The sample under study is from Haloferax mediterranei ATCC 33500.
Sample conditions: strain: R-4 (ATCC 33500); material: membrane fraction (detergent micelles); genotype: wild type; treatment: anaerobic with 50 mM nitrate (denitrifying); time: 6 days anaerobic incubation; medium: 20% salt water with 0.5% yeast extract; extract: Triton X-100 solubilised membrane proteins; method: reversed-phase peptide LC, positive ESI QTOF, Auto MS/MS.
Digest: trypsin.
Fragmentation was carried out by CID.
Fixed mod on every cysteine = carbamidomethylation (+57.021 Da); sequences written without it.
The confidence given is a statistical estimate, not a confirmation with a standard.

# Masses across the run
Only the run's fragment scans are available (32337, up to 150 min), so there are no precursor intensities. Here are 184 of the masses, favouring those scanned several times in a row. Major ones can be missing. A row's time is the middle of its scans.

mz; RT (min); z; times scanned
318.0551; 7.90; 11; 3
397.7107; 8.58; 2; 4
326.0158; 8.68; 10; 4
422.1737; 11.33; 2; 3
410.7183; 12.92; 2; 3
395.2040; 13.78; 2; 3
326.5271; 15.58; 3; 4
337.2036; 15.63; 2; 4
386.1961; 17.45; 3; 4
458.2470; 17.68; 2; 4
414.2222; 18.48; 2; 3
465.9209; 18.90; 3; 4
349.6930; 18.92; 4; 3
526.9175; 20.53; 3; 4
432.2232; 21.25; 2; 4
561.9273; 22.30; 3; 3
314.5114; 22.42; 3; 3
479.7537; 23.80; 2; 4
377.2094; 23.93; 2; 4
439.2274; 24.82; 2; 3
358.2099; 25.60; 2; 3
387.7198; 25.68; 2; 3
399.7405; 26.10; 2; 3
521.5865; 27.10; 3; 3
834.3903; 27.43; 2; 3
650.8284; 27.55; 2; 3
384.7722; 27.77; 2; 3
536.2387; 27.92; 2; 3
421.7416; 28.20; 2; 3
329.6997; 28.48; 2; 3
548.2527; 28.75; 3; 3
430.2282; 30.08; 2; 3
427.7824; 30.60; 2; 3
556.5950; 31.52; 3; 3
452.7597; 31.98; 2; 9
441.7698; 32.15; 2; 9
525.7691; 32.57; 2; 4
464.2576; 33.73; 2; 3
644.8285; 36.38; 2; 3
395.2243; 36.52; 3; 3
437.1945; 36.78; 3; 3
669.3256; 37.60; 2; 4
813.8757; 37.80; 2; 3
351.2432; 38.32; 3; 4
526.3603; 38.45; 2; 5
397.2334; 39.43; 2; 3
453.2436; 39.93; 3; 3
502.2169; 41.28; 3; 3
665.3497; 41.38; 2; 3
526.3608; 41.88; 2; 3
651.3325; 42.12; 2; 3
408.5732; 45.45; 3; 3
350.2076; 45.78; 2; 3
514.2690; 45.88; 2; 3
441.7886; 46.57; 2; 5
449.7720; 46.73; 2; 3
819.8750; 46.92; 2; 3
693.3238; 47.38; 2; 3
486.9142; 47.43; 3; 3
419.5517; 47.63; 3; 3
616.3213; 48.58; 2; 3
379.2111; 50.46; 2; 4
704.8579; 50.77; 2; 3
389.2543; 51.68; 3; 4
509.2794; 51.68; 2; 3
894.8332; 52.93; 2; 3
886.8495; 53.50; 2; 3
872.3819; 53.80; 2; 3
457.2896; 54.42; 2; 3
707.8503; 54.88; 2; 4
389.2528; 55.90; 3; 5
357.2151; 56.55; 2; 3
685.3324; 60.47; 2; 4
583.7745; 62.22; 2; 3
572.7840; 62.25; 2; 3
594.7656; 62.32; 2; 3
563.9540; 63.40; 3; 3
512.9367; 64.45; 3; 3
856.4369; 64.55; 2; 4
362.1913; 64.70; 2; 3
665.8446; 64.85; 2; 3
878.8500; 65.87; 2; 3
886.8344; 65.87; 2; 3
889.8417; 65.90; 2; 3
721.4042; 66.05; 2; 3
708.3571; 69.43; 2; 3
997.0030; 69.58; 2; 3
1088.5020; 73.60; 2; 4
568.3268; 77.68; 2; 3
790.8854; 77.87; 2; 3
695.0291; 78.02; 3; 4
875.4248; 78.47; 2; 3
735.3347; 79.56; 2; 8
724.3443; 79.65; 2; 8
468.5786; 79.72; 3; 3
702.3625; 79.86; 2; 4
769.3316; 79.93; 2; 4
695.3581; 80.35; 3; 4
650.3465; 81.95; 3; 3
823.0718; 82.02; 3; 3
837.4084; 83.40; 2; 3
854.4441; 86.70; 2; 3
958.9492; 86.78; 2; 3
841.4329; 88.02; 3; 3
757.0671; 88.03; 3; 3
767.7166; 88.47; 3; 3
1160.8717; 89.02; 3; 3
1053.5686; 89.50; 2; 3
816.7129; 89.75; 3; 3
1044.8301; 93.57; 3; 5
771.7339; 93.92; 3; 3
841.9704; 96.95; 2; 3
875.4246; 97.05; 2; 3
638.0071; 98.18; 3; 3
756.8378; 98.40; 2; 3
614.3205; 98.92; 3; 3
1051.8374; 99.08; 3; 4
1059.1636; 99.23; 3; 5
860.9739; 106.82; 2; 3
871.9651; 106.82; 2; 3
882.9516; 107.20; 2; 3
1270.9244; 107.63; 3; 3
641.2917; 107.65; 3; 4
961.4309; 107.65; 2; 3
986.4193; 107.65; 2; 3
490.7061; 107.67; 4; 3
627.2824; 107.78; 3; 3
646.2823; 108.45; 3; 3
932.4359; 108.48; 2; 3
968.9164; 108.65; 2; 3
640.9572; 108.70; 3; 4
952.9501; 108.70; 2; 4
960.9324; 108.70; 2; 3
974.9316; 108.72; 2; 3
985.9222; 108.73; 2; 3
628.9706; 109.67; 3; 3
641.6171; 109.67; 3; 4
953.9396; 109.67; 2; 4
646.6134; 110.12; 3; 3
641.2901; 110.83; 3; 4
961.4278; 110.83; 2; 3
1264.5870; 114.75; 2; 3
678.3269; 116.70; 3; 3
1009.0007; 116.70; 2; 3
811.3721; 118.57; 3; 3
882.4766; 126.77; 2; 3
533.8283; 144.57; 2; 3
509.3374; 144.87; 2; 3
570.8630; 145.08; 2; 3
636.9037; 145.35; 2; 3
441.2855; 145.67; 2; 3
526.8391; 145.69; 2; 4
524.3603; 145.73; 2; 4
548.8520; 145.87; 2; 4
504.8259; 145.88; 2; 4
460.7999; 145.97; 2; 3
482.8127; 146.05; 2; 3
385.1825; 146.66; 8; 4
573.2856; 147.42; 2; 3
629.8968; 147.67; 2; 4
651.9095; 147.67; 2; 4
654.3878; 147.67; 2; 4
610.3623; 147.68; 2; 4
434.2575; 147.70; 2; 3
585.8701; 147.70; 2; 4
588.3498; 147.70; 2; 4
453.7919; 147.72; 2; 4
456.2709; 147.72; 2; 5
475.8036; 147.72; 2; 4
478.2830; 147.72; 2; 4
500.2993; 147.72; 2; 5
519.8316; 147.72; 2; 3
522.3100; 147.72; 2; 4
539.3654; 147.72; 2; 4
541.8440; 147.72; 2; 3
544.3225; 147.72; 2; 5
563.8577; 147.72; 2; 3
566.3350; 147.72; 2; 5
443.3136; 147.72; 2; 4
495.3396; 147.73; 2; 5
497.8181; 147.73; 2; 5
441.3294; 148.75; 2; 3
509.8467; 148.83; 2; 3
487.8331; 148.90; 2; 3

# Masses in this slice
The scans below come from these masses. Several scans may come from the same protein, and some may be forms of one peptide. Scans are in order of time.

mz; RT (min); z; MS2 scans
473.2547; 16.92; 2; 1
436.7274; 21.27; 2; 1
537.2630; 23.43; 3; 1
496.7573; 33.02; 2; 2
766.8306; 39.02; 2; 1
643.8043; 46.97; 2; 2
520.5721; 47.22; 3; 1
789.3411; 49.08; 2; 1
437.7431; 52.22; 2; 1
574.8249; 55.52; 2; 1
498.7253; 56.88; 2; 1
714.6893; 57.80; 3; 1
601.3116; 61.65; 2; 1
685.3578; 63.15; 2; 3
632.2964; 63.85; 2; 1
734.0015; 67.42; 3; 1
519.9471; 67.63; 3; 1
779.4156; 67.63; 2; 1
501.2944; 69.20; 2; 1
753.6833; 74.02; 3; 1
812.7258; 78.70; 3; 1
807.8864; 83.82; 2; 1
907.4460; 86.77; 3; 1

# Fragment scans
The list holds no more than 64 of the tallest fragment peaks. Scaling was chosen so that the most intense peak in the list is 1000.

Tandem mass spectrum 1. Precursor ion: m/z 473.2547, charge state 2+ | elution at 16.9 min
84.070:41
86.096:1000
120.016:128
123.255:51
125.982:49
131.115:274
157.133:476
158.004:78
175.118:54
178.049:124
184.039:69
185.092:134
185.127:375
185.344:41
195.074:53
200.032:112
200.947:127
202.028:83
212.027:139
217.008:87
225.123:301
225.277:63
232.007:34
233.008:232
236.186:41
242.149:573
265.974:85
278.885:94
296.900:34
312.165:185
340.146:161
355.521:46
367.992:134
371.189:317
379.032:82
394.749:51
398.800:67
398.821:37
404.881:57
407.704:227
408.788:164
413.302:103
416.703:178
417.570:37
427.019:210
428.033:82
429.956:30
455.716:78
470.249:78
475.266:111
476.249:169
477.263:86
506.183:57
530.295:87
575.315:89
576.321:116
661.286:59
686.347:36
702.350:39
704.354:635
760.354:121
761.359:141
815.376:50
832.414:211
Peak assignments:
m/z 175.118: y1 +R
m/z 476.249: y4 +ATE
m/z 575.315: y5 +V
m/z 704.354: y6 +E
m/z 832.414: y7 +Q
m/z 242.149: b2 +IQ
m/z 371.189: b3 +E
m/z 686.347: y6-H2O
m/z 407.704: y7-H2O++
m/z 225.123: b2-NH3
m/z 86.096: Imm-L/I
Hits: {"IQEVATER": "99%"}
Protein: Respiratory nitrate reductase subunit alpha (narG, I3R9M9)

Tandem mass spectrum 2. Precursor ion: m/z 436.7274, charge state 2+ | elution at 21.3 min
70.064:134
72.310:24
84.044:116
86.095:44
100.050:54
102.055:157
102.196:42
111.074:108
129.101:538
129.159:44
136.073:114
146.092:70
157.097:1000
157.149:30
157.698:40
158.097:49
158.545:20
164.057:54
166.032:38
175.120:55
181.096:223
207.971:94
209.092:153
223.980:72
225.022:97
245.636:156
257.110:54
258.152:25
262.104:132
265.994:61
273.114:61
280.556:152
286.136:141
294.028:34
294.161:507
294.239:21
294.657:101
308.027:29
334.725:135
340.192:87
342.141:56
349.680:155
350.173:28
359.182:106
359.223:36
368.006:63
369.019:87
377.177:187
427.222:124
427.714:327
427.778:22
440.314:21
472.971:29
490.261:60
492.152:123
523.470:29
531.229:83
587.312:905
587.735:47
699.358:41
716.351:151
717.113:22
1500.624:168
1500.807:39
Peak assignments:
m/z 175.120: y1 +R
m/z 377.177: y3 +SD
m/z 490.261: y4 +I
m/z 245.636: y4++
m/z 587.312: y5 +P
m/z 294.161: y5++
m/z 716.351: y6 +E
m/z 157.097: b2 +GV
m/z 286.136: b3 +E
m/z 273.114: y2-NH3
m/z 349.680: y6-H2O++
m/z 350.173: y6-NH3++
m/z 129.101: a2
m/z 427.714: prec-H2O++
m/z 70.064: Imm-P
m/z 84.044: Imm-E-H2O
m/z 86.095: Imm-L/I
m/z 102.055: Imm-E
Hits: {"GVEPISDR": "99%"}
Protein: Respiratory nitrate reductase subunit alpha (narG, I3R9M9)

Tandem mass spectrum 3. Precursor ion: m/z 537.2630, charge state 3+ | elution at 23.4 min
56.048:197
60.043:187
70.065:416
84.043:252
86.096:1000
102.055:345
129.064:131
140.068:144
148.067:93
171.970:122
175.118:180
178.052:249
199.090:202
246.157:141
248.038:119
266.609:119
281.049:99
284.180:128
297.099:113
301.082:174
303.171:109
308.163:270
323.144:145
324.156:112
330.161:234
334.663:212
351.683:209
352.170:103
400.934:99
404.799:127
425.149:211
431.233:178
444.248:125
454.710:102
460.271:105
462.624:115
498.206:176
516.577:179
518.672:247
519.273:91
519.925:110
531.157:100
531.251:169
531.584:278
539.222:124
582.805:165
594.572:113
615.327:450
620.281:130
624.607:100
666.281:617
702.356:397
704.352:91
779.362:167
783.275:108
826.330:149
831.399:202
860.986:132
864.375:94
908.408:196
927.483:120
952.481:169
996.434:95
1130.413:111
Peak assignments:
m/z 175.118: y1 +R
m/z 431.233: y3 +QQ
m/z 615.327: y5 +PS
m/z 308.163: y5++
m/z 702.356: y6 +S
m/z 351.683: y6++
m/z 831.399: y7 +E
m/z 129.064: b2 +AG
m/z 666.281: b7
m/z 779.362: b8 +I
m/z 908.408: b9 +E
m/z 454.710: b9++
m/z 531.251: prec-H2O+++
m/z 531.584: prec-NH3+++
m/z 60.043: Imm-S
m/z 70.065: Imm-P
m/z 84.043: Imm-E-H2O
m/z 86.096: Imm-L/I
m/z 102.055: Imm-E
Hits: {"AGHDDAVIESPSQQR": "90%"}
Protein: Universal stress protein (BM92_10365, M0IVW9)

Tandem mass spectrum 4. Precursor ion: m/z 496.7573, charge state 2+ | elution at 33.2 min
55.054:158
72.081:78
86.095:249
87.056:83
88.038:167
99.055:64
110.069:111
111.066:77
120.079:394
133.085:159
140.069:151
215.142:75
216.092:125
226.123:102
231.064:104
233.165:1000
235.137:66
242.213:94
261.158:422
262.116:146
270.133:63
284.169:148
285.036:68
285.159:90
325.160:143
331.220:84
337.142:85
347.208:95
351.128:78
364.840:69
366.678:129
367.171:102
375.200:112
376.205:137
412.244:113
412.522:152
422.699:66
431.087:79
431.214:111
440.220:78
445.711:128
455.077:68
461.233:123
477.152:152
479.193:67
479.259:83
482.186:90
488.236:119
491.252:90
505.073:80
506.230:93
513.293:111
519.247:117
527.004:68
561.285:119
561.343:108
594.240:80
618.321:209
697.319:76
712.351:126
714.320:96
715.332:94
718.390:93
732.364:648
Peak assignments:
m/z 561.285: y5
m/z 732.364: y7 +NG
m/z 366.678: y7++
m/z 440.220: y8++ +F
m/z 261.158: b2 +LF
m/z 375.200: b3 +N
m/z 519.247: b5 +GS
m/z 618.321: b6 +V
m/z 715.332: y7-NH3
m/z 431.214: y8-H2O++
m/z 233.165: a2
m/z 347.208: a3
m/z 488.236: prec-NH3++
m/z 262.116: int(FN)
m/z 72.081: Imm-V
m/z 86.095: Imm-L/I
m/z 87.056: Imm-N
m/z 120.079: Imm-F
Hits: {"LFNGSVAER": "90%"}
Protein: Universal stress protein (BM92_10365, M0IVW9)

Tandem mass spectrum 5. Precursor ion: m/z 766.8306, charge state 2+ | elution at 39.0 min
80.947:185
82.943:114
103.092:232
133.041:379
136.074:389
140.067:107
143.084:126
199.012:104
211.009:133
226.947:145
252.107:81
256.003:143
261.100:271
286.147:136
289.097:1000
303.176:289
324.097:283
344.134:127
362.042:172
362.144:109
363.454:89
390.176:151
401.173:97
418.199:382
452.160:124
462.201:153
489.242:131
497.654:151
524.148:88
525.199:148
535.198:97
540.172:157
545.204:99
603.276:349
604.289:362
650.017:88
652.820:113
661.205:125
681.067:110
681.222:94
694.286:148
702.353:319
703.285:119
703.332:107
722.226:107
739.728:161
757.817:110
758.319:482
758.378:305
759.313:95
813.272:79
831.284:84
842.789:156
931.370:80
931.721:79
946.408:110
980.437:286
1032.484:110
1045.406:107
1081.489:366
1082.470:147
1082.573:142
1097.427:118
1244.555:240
Peak assignments:
m/z 303.176: y2 +QR
m/z 418.199: y3 +D
m/z 489.242: y4 +A
m/z 603.276: y5 +N
m/z 702.353: y6 +V
m/z 980.437: y8 +DY
m/z 1081.489: y9 +T
m/z 1244.555: y10 +Y
m/z 289.097: b3 +GAC
m/z 452.160: b4 +Y
m/z 831.284: b7 +TDY
m/z 286.147: y2-NH3
m/z 401.173: y3-NH3
m/z 694.286: y11-NH3++
m/z 535.198: b5-H2O
m/z 813.272: b7-H2O
m/z 1097.427: b10-H2O
m/z 261.100: a3
m/z 757.817: prec-H2O++
m/z 758.319: prec-NH3++
m/z 540.172: int(CYTD)
m/z 133.041: Imm-C(cam)
m/z 136.074: Imm-Y
Hits: {"GACYTDYVNADQR": "90%"}
Protein: Respiratory nitrate reductase subunit alpha (narG, I3R9M9)

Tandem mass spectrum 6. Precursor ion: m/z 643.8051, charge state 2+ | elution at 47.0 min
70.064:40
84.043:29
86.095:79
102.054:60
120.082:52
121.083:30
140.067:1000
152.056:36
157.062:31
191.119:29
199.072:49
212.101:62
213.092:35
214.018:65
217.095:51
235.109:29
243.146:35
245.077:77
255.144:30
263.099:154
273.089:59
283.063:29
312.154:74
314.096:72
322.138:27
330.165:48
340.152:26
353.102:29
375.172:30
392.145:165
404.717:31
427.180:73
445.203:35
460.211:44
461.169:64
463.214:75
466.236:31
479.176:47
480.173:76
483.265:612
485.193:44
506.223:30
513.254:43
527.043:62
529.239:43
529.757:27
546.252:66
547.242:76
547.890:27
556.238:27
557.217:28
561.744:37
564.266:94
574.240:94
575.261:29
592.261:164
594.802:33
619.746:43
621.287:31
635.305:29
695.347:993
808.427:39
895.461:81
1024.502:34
Peak assignments:
m/z 483.265: y4
m/z 695.347: y6 +PD
m/z 808.427: y7 +L
m/z 404.717: y7++
m/z 895.461: y8 +S
m/z 1024.502: y9 +E
m/z 263.099: b2 +FD
m/z 392.145: b3 +E
m/z 479.176: b4 +S
m/z 592.261: b5 +L
m/z 255.144: y2-NH3
m/z 466.236: y4-NH3
m/z 461.169: b4-H2O
m/z 574.240: b5-H2O
m/z 235.109: a2
m/z 564.266: a5
m/z 212.101: int(PN)
m/z 245.077: int(DE)
m/z 312.154: int(ESL-H2O)
m/z 330.165: int(ESL)
m/z 70.064: Imm-P
m/z 84.043: Imm-E-H2O
m/z 86.095: Imm-L/I
m/z 102.054: Imm-E
m/z 120.082: Imm-F
Hits: {"FDESLPDPNPR": "99%"}
Protein: Respiratory nitrate reductase subunit alpha (narG, I3R9M9)

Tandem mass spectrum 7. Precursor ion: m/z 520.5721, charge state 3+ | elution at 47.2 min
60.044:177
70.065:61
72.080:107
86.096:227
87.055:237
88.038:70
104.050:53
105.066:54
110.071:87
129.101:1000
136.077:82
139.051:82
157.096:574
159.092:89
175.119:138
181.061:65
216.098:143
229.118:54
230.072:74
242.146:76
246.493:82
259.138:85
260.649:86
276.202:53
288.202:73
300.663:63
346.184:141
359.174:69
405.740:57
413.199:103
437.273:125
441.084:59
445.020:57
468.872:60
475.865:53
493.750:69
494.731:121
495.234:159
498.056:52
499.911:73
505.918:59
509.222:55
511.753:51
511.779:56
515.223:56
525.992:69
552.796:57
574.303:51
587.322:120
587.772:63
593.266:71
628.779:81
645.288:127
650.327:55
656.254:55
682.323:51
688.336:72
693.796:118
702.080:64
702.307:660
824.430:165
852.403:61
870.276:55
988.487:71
Peak assignments:
m/z 175.119: y1 +R
m/z 346.184: y3 +GN
m/z 574.303: y5 +DL
m/z 688.336: y6 +N
m/z 413.199: y7++ +H
m/z 494.731: y8++ +Y
m/z 587.772: y9++ +W
m/z 645.288: y10++ +D
m/z 702.307: y11++ +N
m/z 157.096: b2 +GV
m/z 693.796: y11-NH3++
m/z 129.101: a2
m/z 229.118: int(DL)
m/z 515.223: int(VNDW)
m/z 72.080: Imm-V
m/z 86.096: Imm-L/I
m/z 87.055: Imm-N
m/z 88.038: Imm-D
m/z 110.071: Imm-H
m/z 136.077: Imm-Y
m/z 159.092: Imm-W
Hits: {"GVNDWYHNDLGNR": "99%"}
Protein: Respiratory nitrate reductase subunit alpha (narG, I3R9M9)

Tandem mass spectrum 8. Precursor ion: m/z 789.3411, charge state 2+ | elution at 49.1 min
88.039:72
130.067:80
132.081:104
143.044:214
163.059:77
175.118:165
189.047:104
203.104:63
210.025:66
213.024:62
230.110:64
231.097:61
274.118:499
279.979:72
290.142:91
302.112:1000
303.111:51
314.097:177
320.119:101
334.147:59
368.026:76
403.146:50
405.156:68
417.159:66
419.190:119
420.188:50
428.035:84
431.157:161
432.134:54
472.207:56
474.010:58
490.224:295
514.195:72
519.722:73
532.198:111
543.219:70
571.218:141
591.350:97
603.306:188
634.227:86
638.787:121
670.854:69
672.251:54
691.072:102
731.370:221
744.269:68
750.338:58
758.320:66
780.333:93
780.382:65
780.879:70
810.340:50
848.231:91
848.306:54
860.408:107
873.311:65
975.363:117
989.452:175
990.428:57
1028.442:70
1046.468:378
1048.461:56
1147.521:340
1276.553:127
Peak assignments:
m/z 175.118: y1 +R
m/z 290.142: y2 +D
m/z 419.190: y3 +E
m/z 490.224: y4 +A
m/z 603.306: y5 +L
m/z 731.370: y7 +GA
m/z 860.408: y8 +E
m/z 989.452: y9 +E
m/z 1046.468: y10 +G
m/z 1147.521: y11 +T
m/z 1276.553: y12 +E
m/z 638.787: y12++
m/z 302.112: b2 +DW
m/z 431.157: b3 +E
m/z 532.198: b4 +T
m/z 975.363: b9
m/z 472.207: y4-H2O
m/z 514.195: b4-H2O
m/z 571.218: b5-H2O
m/z 88.039: a1
m/z 274.118: a2
m/z 780.333: prec-H2O++
m/z 203.104: int(ET-CO)
m/z 231.097: int(ET)
m/z 417.159: int(ETGE)
Hits: {"DWETGEEGALAEDR": "99%"}
Protein: Respiratory nitrate reductase subunit alpha (narG, I3R9M9)

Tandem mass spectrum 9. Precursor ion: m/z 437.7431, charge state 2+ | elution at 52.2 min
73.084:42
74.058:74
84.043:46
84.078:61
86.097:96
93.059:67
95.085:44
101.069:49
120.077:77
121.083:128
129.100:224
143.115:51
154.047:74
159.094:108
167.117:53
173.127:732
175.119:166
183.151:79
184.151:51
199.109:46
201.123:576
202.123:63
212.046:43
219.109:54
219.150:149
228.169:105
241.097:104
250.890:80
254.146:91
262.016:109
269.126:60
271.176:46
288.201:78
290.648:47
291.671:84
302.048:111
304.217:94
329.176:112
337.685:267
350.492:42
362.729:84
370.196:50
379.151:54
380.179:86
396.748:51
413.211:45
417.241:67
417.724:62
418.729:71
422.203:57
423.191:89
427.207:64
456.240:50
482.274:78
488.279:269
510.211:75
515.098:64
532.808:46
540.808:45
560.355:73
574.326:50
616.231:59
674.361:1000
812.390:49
Peak assignments:
m/z 175.119: y1 +R
m/z 288.201: y2 +L
m/z 417.241: y3 +E
m/z 488.279: y4 +A
m/z 674.361: y5 +W
m/z 337.685: y5++
m/z 201.123: b2 +TV
m/z 271.176: y2-NH3
m/z 329.176: y5-NH3++
m/z 173.127: a2
m/z 84.043: Imm-E-H2O
m/z 86.097: Imm-L/I
m/z 159.094: Imm-W
m/z 202.123: b2 isotope
Hits: {"TVWAELR": "99%"}
Protein: Respiratory nitrate reductase subunit alpha (narG, I3R9M9)

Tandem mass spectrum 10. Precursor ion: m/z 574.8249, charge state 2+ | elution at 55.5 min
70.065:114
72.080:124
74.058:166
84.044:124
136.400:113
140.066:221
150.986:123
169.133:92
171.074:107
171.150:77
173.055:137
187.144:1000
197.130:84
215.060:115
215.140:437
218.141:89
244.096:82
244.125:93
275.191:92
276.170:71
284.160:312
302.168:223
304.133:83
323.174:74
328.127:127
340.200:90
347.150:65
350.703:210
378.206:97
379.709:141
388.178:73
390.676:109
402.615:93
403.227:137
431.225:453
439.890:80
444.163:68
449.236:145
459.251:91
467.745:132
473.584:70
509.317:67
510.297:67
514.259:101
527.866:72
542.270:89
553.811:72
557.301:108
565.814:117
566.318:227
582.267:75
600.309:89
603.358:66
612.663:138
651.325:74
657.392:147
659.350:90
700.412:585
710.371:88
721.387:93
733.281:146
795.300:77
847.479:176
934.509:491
Peak assignments:
m/z 603.358: y5
m/z 700.412: y6 +P
m/z 350.703: y6++
m/z 847.479: y7 +F
m/z 934.509: y8 +S
m/z 215.140: b2 +TL
m/z 302.168: b3 +S
m/z 449.236: b4 +F
m/z 459.251: y8-NH3++
m/z 197.130: b2-H2O
m/z 284.160: b3-H2O
m/z 431.225: b4-H2O
m/z 187.144: a2
m/z 565.814: prec-H2O++
m/z 566.318: prec-NH3++
m/z 70.065: Imm-P
m/z 72.080: Imm-V
Hits: {"TLSFPTGK(carb)VR": "40%"}
Protein: Respiratory nitrate reductase subunit alpha (narG, I3R9M9), if the peptide is right

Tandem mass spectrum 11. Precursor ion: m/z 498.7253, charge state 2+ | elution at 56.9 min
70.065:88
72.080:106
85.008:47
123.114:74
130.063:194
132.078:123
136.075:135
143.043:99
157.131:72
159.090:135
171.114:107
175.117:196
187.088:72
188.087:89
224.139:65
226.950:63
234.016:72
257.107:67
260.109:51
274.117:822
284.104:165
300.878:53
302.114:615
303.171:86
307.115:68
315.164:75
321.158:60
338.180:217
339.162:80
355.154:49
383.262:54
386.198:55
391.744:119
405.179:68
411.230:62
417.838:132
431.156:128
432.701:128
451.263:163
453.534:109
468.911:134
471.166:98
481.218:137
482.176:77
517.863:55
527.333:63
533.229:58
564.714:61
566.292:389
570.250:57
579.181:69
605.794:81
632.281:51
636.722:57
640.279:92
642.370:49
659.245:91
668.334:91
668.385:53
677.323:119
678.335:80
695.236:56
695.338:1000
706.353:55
Peak assignments:
m/z 175.117: y1 +R
m/z 338.180: y2 +Y
m/z 451.263: y3 +L
m/z 566.292: y4 +D
m/z 695.338: y5 +E
m/z 302.114: b2 +DW
m/z 431.156: b3 +E
m/z 321.158: y2-NH3
m/z 677.323: y5-H2O
m/z 339.162: y5-H2O++
m/z 432.701: y6-NH3++
m/z 284.104: b2-H2O
m/z 274.117: a2
m/z 136.075: Imm-Y
m/z 159.090: Imm-W
Hits: {"DWEDLYR": "99%"}
Protein: Respiratory nitrate reductase subunit alpha (narG, I3R9M9)

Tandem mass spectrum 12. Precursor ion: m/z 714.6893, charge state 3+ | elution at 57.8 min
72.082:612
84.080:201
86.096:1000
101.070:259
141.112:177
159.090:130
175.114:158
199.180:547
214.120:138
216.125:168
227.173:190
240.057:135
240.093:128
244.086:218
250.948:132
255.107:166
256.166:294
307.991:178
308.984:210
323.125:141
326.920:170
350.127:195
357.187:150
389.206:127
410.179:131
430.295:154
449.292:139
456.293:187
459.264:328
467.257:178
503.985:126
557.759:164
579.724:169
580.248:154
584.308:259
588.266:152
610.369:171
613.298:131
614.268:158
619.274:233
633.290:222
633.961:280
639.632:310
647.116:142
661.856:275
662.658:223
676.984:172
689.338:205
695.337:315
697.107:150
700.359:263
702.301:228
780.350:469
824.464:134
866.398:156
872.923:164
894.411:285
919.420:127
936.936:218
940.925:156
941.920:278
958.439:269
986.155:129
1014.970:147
Peak assignments:
m/z 175.114: y1 +R
m/z 459.264: y4 +LGN
m/z 702.301: y11++
m/z 780.350: y13++ +GV
m/z 894.411: y15++ +GK(carb)
m/z 958.439: y16++ +Q
m/z 1014.970: y17++ +I
m/z 676.984: y17+++
m/z 227.173: b2 +II
m/z 199.180: a2
m/z 357.187: int(QGK(carb))
m/z 72.082: Imm-V
m/z 86.096: Imm-L/I
m/z 101.070: Imm-Q
m/z 159.090: Imm-W
Hits: {"IIQGK(carb)GVNDWYHNDLGNR": "40%"}
Protein: Respiratory nitrate reductase subunit alpha (narG, I3R9M9), if the peptide is right

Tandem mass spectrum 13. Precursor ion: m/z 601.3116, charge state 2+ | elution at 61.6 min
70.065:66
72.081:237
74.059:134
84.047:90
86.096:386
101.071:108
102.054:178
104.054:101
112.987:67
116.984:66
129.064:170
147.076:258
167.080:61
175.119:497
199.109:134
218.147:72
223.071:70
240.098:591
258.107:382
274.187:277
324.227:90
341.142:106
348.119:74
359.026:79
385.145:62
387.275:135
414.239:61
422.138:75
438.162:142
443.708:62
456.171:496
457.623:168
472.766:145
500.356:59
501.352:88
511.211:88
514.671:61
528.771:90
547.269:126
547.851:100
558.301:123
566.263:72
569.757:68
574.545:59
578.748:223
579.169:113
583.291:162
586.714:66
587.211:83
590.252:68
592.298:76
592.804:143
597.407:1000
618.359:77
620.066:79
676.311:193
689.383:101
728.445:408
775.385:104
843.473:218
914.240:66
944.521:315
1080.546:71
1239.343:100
Peak assignments:
m/z 175.119: y1 +R
m/z 274.187: y2 +V
m/z 387.275: y3 +L
m/z 500.356: y4 +L
m/z 597.407: y5 +P
m/z 728.445: y6 +M
m/z 843.473: y7 +D
m/z 944.521: y8 +T
m/z 472.766: y8++
m/z 258.107: b2 +EQ
m/z 240.098: b2-H2O
m/z 341.142: b3-H2O
m/z 456.171: b4-H2O
m/z 587.211: b5-H2O
m/z 102.054: a1
m/z 592.804: prec-NH3++
m/z 324.227: int(PLL)
m/z 348.119: int(TDM)
m/z 70.065: Imm-P
m/z 72.081: Imm-V
m/z 74.059: Imm-T
m/z 86.096: Imm-L/I
m/z 101.071: Imm-Q
m/z 104.054: Imm-M
Hits: {"EQTDMPLLVR": "90%"}
Protein: Respiratory nitrate reductase subunit alpha (narG, I3R9M9)

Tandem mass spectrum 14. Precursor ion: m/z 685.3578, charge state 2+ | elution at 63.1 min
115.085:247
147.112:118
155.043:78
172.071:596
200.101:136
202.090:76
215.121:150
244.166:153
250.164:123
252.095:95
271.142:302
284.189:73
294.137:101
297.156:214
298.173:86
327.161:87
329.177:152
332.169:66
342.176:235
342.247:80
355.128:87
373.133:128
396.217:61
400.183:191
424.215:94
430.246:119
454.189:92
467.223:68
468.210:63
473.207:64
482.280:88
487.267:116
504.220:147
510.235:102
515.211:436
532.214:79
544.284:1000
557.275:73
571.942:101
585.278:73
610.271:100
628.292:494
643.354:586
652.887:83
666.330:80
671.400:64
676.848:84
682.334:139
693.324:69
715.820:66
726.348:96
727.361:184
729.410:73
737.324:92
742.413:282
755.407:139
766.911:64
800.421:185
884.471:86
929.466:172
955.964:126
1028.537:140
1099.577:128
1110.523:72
Peak assignments:
m/z 147.112: y1 +K
m/z 244.166: y2 +P
m/z 430.246: y3 +W
m/z 671.400: y5 +QL
m/z 800.421: y6 +E
m/z 929.466: y7 +E
m/z 1028.537: y8 +V
m/z 1099.577: y9 +A
m/z 172.071: b2 +GN
m/z 271.142: b3 +V
m/z 342.176: b4 +A
m/z 155.043: b2-NH3
m/z 424.215: b5-NH3
m/z 676.848: prec-NH3++
Hits: {"GNVAVEEQLWPK": "99%"}
Protein: Respiratory nitrate reductase subunit alpha (narG, I3R9M9)

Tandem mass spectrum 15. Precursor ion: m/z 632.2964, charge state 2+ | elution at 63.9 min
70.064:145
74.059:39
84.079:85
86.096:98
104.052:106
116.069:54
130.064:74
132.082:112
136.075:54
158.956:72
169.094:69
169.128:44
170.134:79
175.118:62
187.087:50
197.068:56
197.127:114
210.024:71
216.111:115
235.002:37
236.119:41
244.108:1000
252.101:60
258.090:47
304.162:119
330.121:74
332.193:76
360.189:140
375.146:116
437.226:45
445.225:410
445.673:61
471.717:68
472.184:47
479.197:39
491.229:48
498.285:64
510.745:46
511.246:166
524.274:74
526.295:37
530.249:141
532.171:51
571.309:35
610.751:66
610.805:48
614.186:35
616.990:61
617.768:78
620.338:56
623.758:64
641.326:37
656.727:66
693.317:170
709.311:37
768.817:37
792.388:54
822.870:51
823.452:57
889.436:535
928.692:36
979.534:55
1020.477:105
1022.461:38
Peak assignments:
m/z 175.118: y1 +R
m/z 304.162: y2 +E
m/z 530.249: y4 +PE
m/z 693.317: y5 +Y
m/z 792.388: y6 +V
m/z 889.436: y7 +P
m/z 445.225: y7++
m/z 1020.477: y8 +M
m/z 510.745: y8++
m/z 244.108: b2 +GW
m/z 375.146: b3 +M
m/z 216.111: a2
m/z 197.127: int(PV)
m/z 360.189: int(PVY)
m/z 491.229: int(MPVY)
m/z 70.064: Imm-P
m/z 104.052: Imm-M
m/z 136.075: Imm-Y
Hits: {"GWMPVYPEER": "99%"}
Protein: Respiratory nitrate reductase subunit alpha (narG, I3R9M9)

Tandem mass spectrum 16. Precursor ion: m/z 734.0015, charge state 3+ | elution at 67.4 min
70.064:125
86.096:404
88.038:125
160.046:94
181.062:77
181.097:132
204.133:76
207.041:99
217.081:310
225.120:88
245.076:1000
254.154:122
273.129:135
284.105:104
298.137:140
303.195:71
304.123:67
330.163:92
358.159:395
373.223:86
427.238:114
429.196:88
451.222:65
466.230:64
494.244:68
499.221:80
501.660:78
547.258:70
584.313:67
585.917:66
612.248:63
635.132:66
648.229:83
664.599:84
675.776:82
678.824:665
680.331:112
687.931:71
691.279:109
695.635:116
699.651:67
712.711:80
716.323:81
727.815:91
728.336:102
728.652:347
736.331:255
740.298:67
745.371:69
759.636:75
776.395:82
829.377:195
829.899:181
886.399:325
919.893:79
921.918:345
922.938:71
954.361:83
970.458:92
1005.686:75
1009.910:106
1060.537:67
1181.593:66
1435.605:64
Peak assignments:
m/z 204.133: y2 +GK
m/z 678.824: y12++
m/z 736.331: y13++ +D
m/z 829.377: y14++ +W
m/z 886.399: y15++ +N
m/z 921.918: y16++ +A
m/z 245.076: b2 +DE
m/z 358.159: b3 +L
m/z 429.196: b4 +A
m/z 745.371: y7-H2O
m/z 88.038: a1
m/z 217.081: a2
m/z 330.163: a3
m/z 70.064: Imm-P
m/z 86.096: Imm-L/I
Hits: {"DELANWDPEMVHEETTVGK": "90%"}
Protein: Respiratory nitrate reductase subunit alpha (narG, I3R9M9)

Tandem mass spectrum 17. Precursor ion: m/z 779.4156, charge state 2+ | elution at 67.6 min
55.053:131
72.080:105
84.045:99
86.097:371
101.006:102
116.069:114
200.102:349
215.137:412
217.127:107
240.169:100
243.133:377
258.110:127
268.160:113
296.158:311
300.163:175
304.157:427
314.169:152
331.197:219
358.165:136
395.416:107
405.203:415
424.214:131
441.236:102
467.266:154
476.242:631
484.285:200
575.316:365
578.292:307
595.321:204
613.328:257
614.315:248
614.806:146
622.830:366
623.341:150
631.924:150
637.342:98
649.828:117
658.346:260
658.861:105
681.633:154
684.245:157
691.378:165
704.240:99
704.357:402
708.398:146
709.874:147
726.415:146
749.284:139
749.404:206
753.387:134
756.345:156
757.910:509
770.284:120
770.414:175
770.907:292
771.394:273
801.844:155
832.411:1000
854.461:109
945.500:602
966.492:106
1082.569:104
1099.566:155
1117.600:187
Against scan 1, the neutral mass is about 612.32 Da heavier. Shared peaks include scan 1's y4, y5, y6 and y7. Shifted by that mass: that scan's b2 to 854.461 (b7 here).
Peak assignments:
m/z 304.157: y2 +ER
m/z 405.203: y3 +T
m/z 476.242: y4 +A
m/z 575.316: y5 +V
m/z 704.357: y6 +E
m/z 832.411: y7 +Q
m/z 945.500: y8 +I
m/z 622.830: y10++ +QK(carb)
m/z 658.346: y11++ +A
m/z 243.133: b2 +EL
m/z 314.169: b3 +A
m/z 613.328: b5 +QK(carb)
m/z 726.415: b6 +I
m/z 854.461: b7 +Q
m/z 1082.569: b9 +EV
m/z 1099.566: y9-NH3
m/z 614.315: y10-NH3++
m/z 649.828: y11-NH3++
m/z 296.158: b3-H2O
m/z 424.214: b4-H2O
m/z 595.321: b5-H2O
m/z 708.398: b6-H2O
m/z 966.492: b8-NH3
m/z 215.137: a2
m/z 770.414: prec-H2O++
m/z 770.907: prec-NH3++
m/z 200.102: int(AQ)
m/z 300.163: int(QK(carb))
m/z 484.285: int(LAQK(carb))
m/z 72.080: Imm-V
m/z 84.045: Imm-E-H2O
m/z 86.097: Imm-L/I
Hits: {"ELAQK(carb)IQEVATER": "90%"}
Protein: Respiratory nitrate reductase subunit alpha (narG, I3R9M9)

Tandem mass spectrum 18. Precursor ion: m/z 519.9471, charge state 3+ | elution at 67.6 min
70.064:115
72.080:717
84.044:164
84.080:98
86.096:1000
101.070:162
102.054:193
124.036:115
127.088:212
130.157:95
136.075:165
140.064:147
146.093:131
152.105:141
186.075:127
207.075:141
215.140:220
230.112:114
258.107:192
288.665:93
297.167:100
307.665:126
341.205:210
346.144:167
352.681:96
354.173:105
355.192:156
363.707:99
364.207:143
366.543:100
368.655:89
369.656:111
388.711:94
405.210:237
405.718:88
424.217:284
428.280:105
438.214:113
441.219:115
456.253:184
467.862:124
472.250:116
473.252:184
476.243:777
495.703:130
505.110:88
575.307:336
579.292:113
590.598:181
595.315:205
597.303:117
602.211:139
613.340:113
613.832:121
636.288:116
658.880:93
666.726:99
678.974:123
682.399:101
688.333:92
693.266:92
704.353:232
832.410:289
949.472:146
Same neutral mass as scan 17, in a different charge state and at about the same time. Shared peaks include scan 17's y3, y4, y5, y6 and y7.
Peak assignments:
m/z 405.210: y3 +TER
m/z 476.243: y4 +A
m/z 575.307: y5 +V
m/z 704.353: y6 +E
m/z 352.681: y6++
m/z 832.410: y7 +Q
m/z 473.252: y8++ +I
m/z 363.707: b6++
m/z 230.112: y4-NH3++
m/z 613.832: y10-H2O++
m/z 424.217: b4-H2O
m/z 595.315: b5-H2O
m/z 355.192: b6-NH3++
m/z 102.054: a1
m/z 215.140: a2
m/z 258.107: int(QE)
m/z 72.080: Imm-V
m/z 84.044: Imm-E-H2O
m/z 86.096: Imm-L/I
m/z 101.070: Imm-Q
Hits: {"ELAQK(carb)IQEVATER": "90%"}
Protein: Respiratory nitrate reductase subunit alpha (narG, I3R9M9)

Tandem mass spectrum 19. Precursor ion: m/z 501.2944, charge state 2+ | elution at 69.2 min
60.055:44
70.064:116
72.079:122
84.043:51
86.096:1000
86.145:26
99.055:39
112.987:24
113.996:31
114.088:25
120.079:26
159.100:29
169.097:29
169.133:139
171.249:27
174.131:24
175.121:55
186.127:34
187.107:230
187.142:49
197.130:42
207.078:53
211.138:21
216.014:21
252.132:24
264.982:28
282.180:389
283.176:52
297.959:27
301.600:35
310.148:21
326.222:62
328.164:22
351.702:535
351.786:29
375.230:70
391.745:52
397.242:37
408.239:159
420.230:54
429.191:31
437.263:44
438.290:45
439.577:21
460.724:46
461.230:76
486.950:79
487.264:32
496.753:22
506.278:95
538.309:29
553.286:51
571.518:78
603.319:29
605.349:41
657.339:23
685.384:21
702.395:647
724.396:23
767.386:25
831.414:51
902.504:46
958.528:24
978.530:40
Peak assignments:
m/z 175.121: y1 +R
m/z 375.230: y3 +SI
m/z 506.278: y4 +M
m/z 605.349: y5 +V
m/z 702.395: y6 +P
m/z 351.702: y6++
m/z 408.239: y7++ +I
m/z 902.504: y8 +S
m/z 187.107: b2 +VS
m/z 397.242: b4 +IP
m/z 169.097: b2-H2O
m/z 282.180: b3-H2O
m/z 169.133: int(PV-CO)
m/z 197.130: int(PV)
m/z 70.064: Imm-P
m/z 72.079: Imm-V
m/z 86.096: Imm-L/I
Hits: {"VSIPVMSIR": "99%"}
Protein: Universal stress protein (BM92_10365, M0IVW9)

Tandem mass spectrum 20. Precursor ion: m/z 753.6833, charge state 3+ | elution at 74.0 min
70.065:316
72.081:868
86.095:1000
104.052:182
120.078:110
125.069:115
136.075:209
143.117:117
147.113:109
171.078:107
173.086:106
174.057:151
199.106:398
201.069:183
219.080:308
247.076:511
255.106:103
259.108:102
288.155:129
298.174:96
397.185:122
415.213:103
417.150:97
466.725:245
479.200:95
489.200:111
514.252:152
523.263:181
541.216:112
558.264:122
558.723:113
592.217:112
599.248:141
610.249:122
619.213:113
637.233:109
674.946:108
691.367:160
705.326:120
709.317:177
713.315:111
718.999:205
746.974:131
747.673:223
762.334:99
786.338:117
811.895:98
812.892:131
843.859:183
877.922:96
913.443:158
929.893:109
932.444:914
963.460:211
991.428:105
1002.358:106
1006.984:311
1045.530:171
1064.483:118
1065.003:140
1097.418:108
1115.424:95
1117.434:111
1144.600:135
Peak assignments:
m/z 147.113: y1 +K
m/z 932.444: y8
m/z 466.725: y8++
m/z 1045.530: y9 +L
m/z 523.263: y9++
m/z 1144.600: y10 +V
m/z 811.895: y14++
m/z 963.460: y17++ +TAM
m/z 1006.984: y18++ +S
m/z 1064.483: y19++ +D
m/z 247.076: b2 +MD
m/z 637.233: b6
m/z 1002.358: b9 +YSD
m/z 1115.424: b10 +I
m/z 558.264: y4-H2O
m/z 417.150: b4-H2O
m/z 619.213: b6-H2O
m/z 1097.418: b10-H2O
m/z 219.080: a2
m/z 747.673: prec-H2O+++
m/z 199.106: int(PT)
m/z 397.185: int(TASH)
m/z 70.065: Imm-P
m/z 72.081: Imm-V
m/z 86.095: Imm-L/I
m/z 104.052: Imm-M
m/z 136.075: Imm-Y
Hits: {"MDSTAMYSDIVLPTASHYEK": "90%"}
Protein: Respiratory nitrate reductase subunit alpha (narG, I3R9M9)

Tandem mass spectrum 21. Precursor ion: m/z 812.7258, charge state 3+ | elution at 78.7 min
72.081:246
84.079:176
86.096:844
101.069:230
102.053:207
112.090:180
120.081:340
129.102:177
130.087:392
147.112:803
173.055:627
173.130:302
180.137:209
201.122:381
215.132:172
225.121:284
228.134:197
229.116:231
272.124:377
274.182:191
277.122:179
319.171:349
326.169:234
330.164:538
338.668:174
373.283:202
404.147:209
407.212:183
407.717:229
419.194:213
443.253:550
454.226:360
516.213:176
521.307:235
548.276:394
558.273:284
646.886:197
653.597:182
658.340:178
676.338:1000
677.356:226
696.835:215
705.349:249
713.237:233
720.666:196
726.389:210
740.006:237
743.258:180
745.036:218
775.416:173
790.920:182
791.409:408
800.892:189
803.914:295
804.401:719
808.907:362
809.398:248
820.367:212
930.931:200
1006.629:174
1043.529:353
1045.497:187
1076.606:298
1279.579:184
Peak assignments:
m/z 319.171: y3 +SGR
m/z 548.276: y5 +TQ
m/z 676.338: y6 +Q
m/z 338.668: y6++
m/z 775.416: y7 +V
m/z 808.907: y15++
m/z 201.122: b2 +SI
m/z 330.164: b3 +E
m/z 443.253: b4 +L
m/z 558.273: b5 +D
m/z 705.349: b6 +F
m/z 820.367: b7 +D
m/z 1045.497: b9 +PQ
m/z 930.931: y17-H2O++
m/z 173.130: a2
m/z 454.226: int(DPQL)
m/z 72.081: Imm-V
m/z 86.096: Imm-L/I
m/z 101.069: Imm-Q
m/z 102.053: Imm-E
m/z 120.081: Imm-F
Hits: {"SIELDFDPQLDGETTVQTQSGR": "99%"}
Protein: Respiratory nitrate reductase subunit alpha (narG, I3R9M9)

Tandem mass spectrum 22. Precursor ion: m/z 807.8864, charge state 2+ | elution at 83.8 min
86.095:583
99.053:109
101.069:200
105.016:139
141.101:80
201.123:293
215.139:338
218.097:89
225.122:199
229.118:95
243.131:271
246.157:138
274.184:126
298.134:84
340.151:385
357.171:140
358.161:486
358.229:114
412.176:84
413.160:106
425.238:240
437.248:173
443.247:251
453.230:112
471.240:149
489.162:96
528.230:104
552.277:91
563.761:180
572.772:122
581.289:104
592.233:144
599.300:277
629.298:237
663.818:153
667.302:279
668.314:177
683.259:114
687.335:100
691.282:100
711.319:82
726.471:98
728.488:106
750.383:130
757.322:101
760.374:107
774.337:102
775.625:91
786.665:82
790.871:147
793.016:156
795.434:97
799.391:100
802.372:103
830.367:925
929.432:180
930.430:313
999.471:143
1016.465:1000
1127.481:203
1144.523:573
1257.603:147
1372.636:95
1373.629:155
Peak assignments:
m/z 274.184: y2 +VR
m/z 437.248: y3 +Y
m/z 552.277: y4 +D
m/z 667.302: y5 +D
m/z 830.367: y6 +Y
m/z 929.432: y7 +V
m/z 1016.465: y8 +S
m/z 1144.523: y9 +Q
m/z 572.772: y9++
m/z 1257.603: y10 +L
m/z 629.298: y10++
m/z 1372.636: y11 +D
m/z 243.131: b2 +EI
m/z 358.161: b3 +D
m/z 471.240: b4 +L
m/z 599.300: b5 +Q
m/z 1127.481: y9-NH3
m/z 563.761: y9-H2O++
m/z 225.122: b2-H2O
m/z 340.151: b3-H2O
m/z 453.230: b4-H2O
m/z 581.289: b5-H2O
m/z 668.314: b6-H2O
m/z 215.139: a2
m/z 443.247: a4
m/z 201.123: int(ID-CO)
m/z 229.118: int(ID)
m/z 86.095: Imm-L/I
m/z 101.069: Imm-Q
m/z 1373.629: y11 isotope
Hits: {"EIDLQSVYDDYVR": "99%"}
Protein: Respiratory nitrate reductase subunit alpha (narG, I3R9M9)

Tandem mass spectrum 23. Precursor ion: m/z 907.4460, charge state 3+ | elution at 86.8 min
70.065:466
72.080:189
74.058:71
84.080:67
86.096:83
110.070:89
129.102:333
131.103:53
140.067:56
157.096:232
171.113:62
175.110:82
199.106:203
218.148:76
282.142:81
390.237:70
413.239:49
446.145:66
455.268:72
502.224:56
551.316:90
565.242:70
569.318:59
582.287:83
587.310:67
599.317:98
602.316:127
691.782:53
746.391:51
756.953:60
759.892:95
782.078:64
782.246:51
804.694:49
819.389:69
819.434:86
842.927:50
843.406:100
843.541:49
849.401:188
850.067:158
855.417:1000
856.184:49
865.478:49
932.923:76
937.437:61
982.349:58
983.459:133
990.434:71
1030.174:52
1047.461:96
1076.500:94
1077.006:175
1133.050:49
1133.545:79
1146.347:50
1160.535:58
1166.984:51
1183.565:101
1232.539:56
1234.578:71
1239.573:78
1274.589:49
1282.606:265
Peak assignments:
m/z 218.148: y2 +AK
m/z 390.237: y4 +TA
m/z 602.316: y6 +PD
m/z 1047.461: y10
m/z 1160.535: y11 +L
m/z 932.923: y17++
m/z 983.459: y18++ +T
m/z 1076.500: y19++ +W
m/z 1133.050: y20++ +L
m/z 1183.565: y21++ +T
m/z 1282.606: y23++ +PT
m/z 855.417: y23+++
m/z 157.096: b2 +GV
m/z 551.316: b6-H2O
m/z 129.102: a2
m/z 413.239: int(PTTL)
m/z 565.242: int(TYYH)
m/z 599.317: int(PTTLW)
m/z 70.065: Imm-P
m/z 72.080: Imm-V
m/z 74.058: Imm-T
m/z 84.080: Imm-K-NH3
m/z 86.096: Imm-L/I
m/z 110.070: Imm-H
m/z 1077.006: y19++ isotope
m/z 1133.545: y20++ isotope
Hits: {"GVPTTLWTYYHAGILDNTDPDTAAK": "90%"}
Protein: Respiratory nitrate reductase subunit alpha (narG, I3R9M9)

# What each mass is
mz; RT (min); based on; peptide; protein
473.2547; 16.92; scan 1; IQEVATER; narG
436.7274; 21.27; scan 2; GVEPISDR; narG
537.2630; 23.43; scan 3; AGHDDAVIESPSQQR; Universal stress protein (M0IVW9)
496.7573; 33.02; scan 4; LFNGSVAER; Universal stress protein (M0IVW9)
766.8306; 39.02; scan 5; GACYTDYVNADQR; narG
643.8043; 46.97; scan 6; FDESLPDPNPR; narG
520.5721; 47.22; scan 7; GVNDWYHNDLGNR; narG
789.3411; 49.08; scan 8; DWETGEEGALAEDR; narG
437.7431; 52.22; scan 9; TVWAELR; narG
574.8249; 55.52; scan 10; TLSFPTGK(carb)VR (only a guess); narG, if the peptide is right
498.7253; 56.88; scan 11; DWEDLYR; narG
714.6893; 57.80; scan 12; IIQGK(carb)GVNDWYHNDLGNR (only a guess); narG, if the peptide is right
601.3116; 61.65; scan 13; EQTDMPLLVR; narG
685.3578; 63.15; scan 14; GNVAVEEQLWPK; narG
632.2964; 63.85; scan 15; GWMPVYPEER; narG
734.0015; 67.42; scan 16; DELANWDPEMVHEETTVGK; narG
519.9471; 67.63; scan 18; ELAQK(carb)IQEVATER; narG
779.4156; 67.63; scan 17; ELAQK(carb)IQEVATER; narG
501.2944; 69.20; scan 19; VSIPVMSIR; Universal stress protein (M0IVW9)
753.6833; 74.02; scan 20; MDSTAMYSDIVLPTASHYEK; narG
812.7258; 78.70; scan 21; SIELDFDPQLDGETTVQTQSGR; narG
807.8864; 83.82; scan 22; EIDLQSVYDDYVR; narG
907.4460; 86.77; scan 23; GVPTTLWTYYHAGILDNTDPDTAAK; narG

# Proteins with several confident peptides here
- Scans 1, 2, 5, 6, 7, 8, 9, 11, 13, 14, 15, 16, 17, 18, 20, 21, 22 and 23: 17 peptides of Respiratory nitrate reductase subunit alpha (narG, I3R9M9). These scans cover residues 91-97, 141-151, 156-168, 353-362, 416-437, 442-467, 490-502, 548-572, 580-589, 613-624, 635-654, 688-708 and 713-739 of its 984 residues. Scans 10 and 12 may belong here too.
- Scans 3, 4 and 19: 3 peptides of Universal stress protein (BM92_10365, M0IVW9). These scans cover residues 112-120, 125-133 and 158-172 of its 203 residues.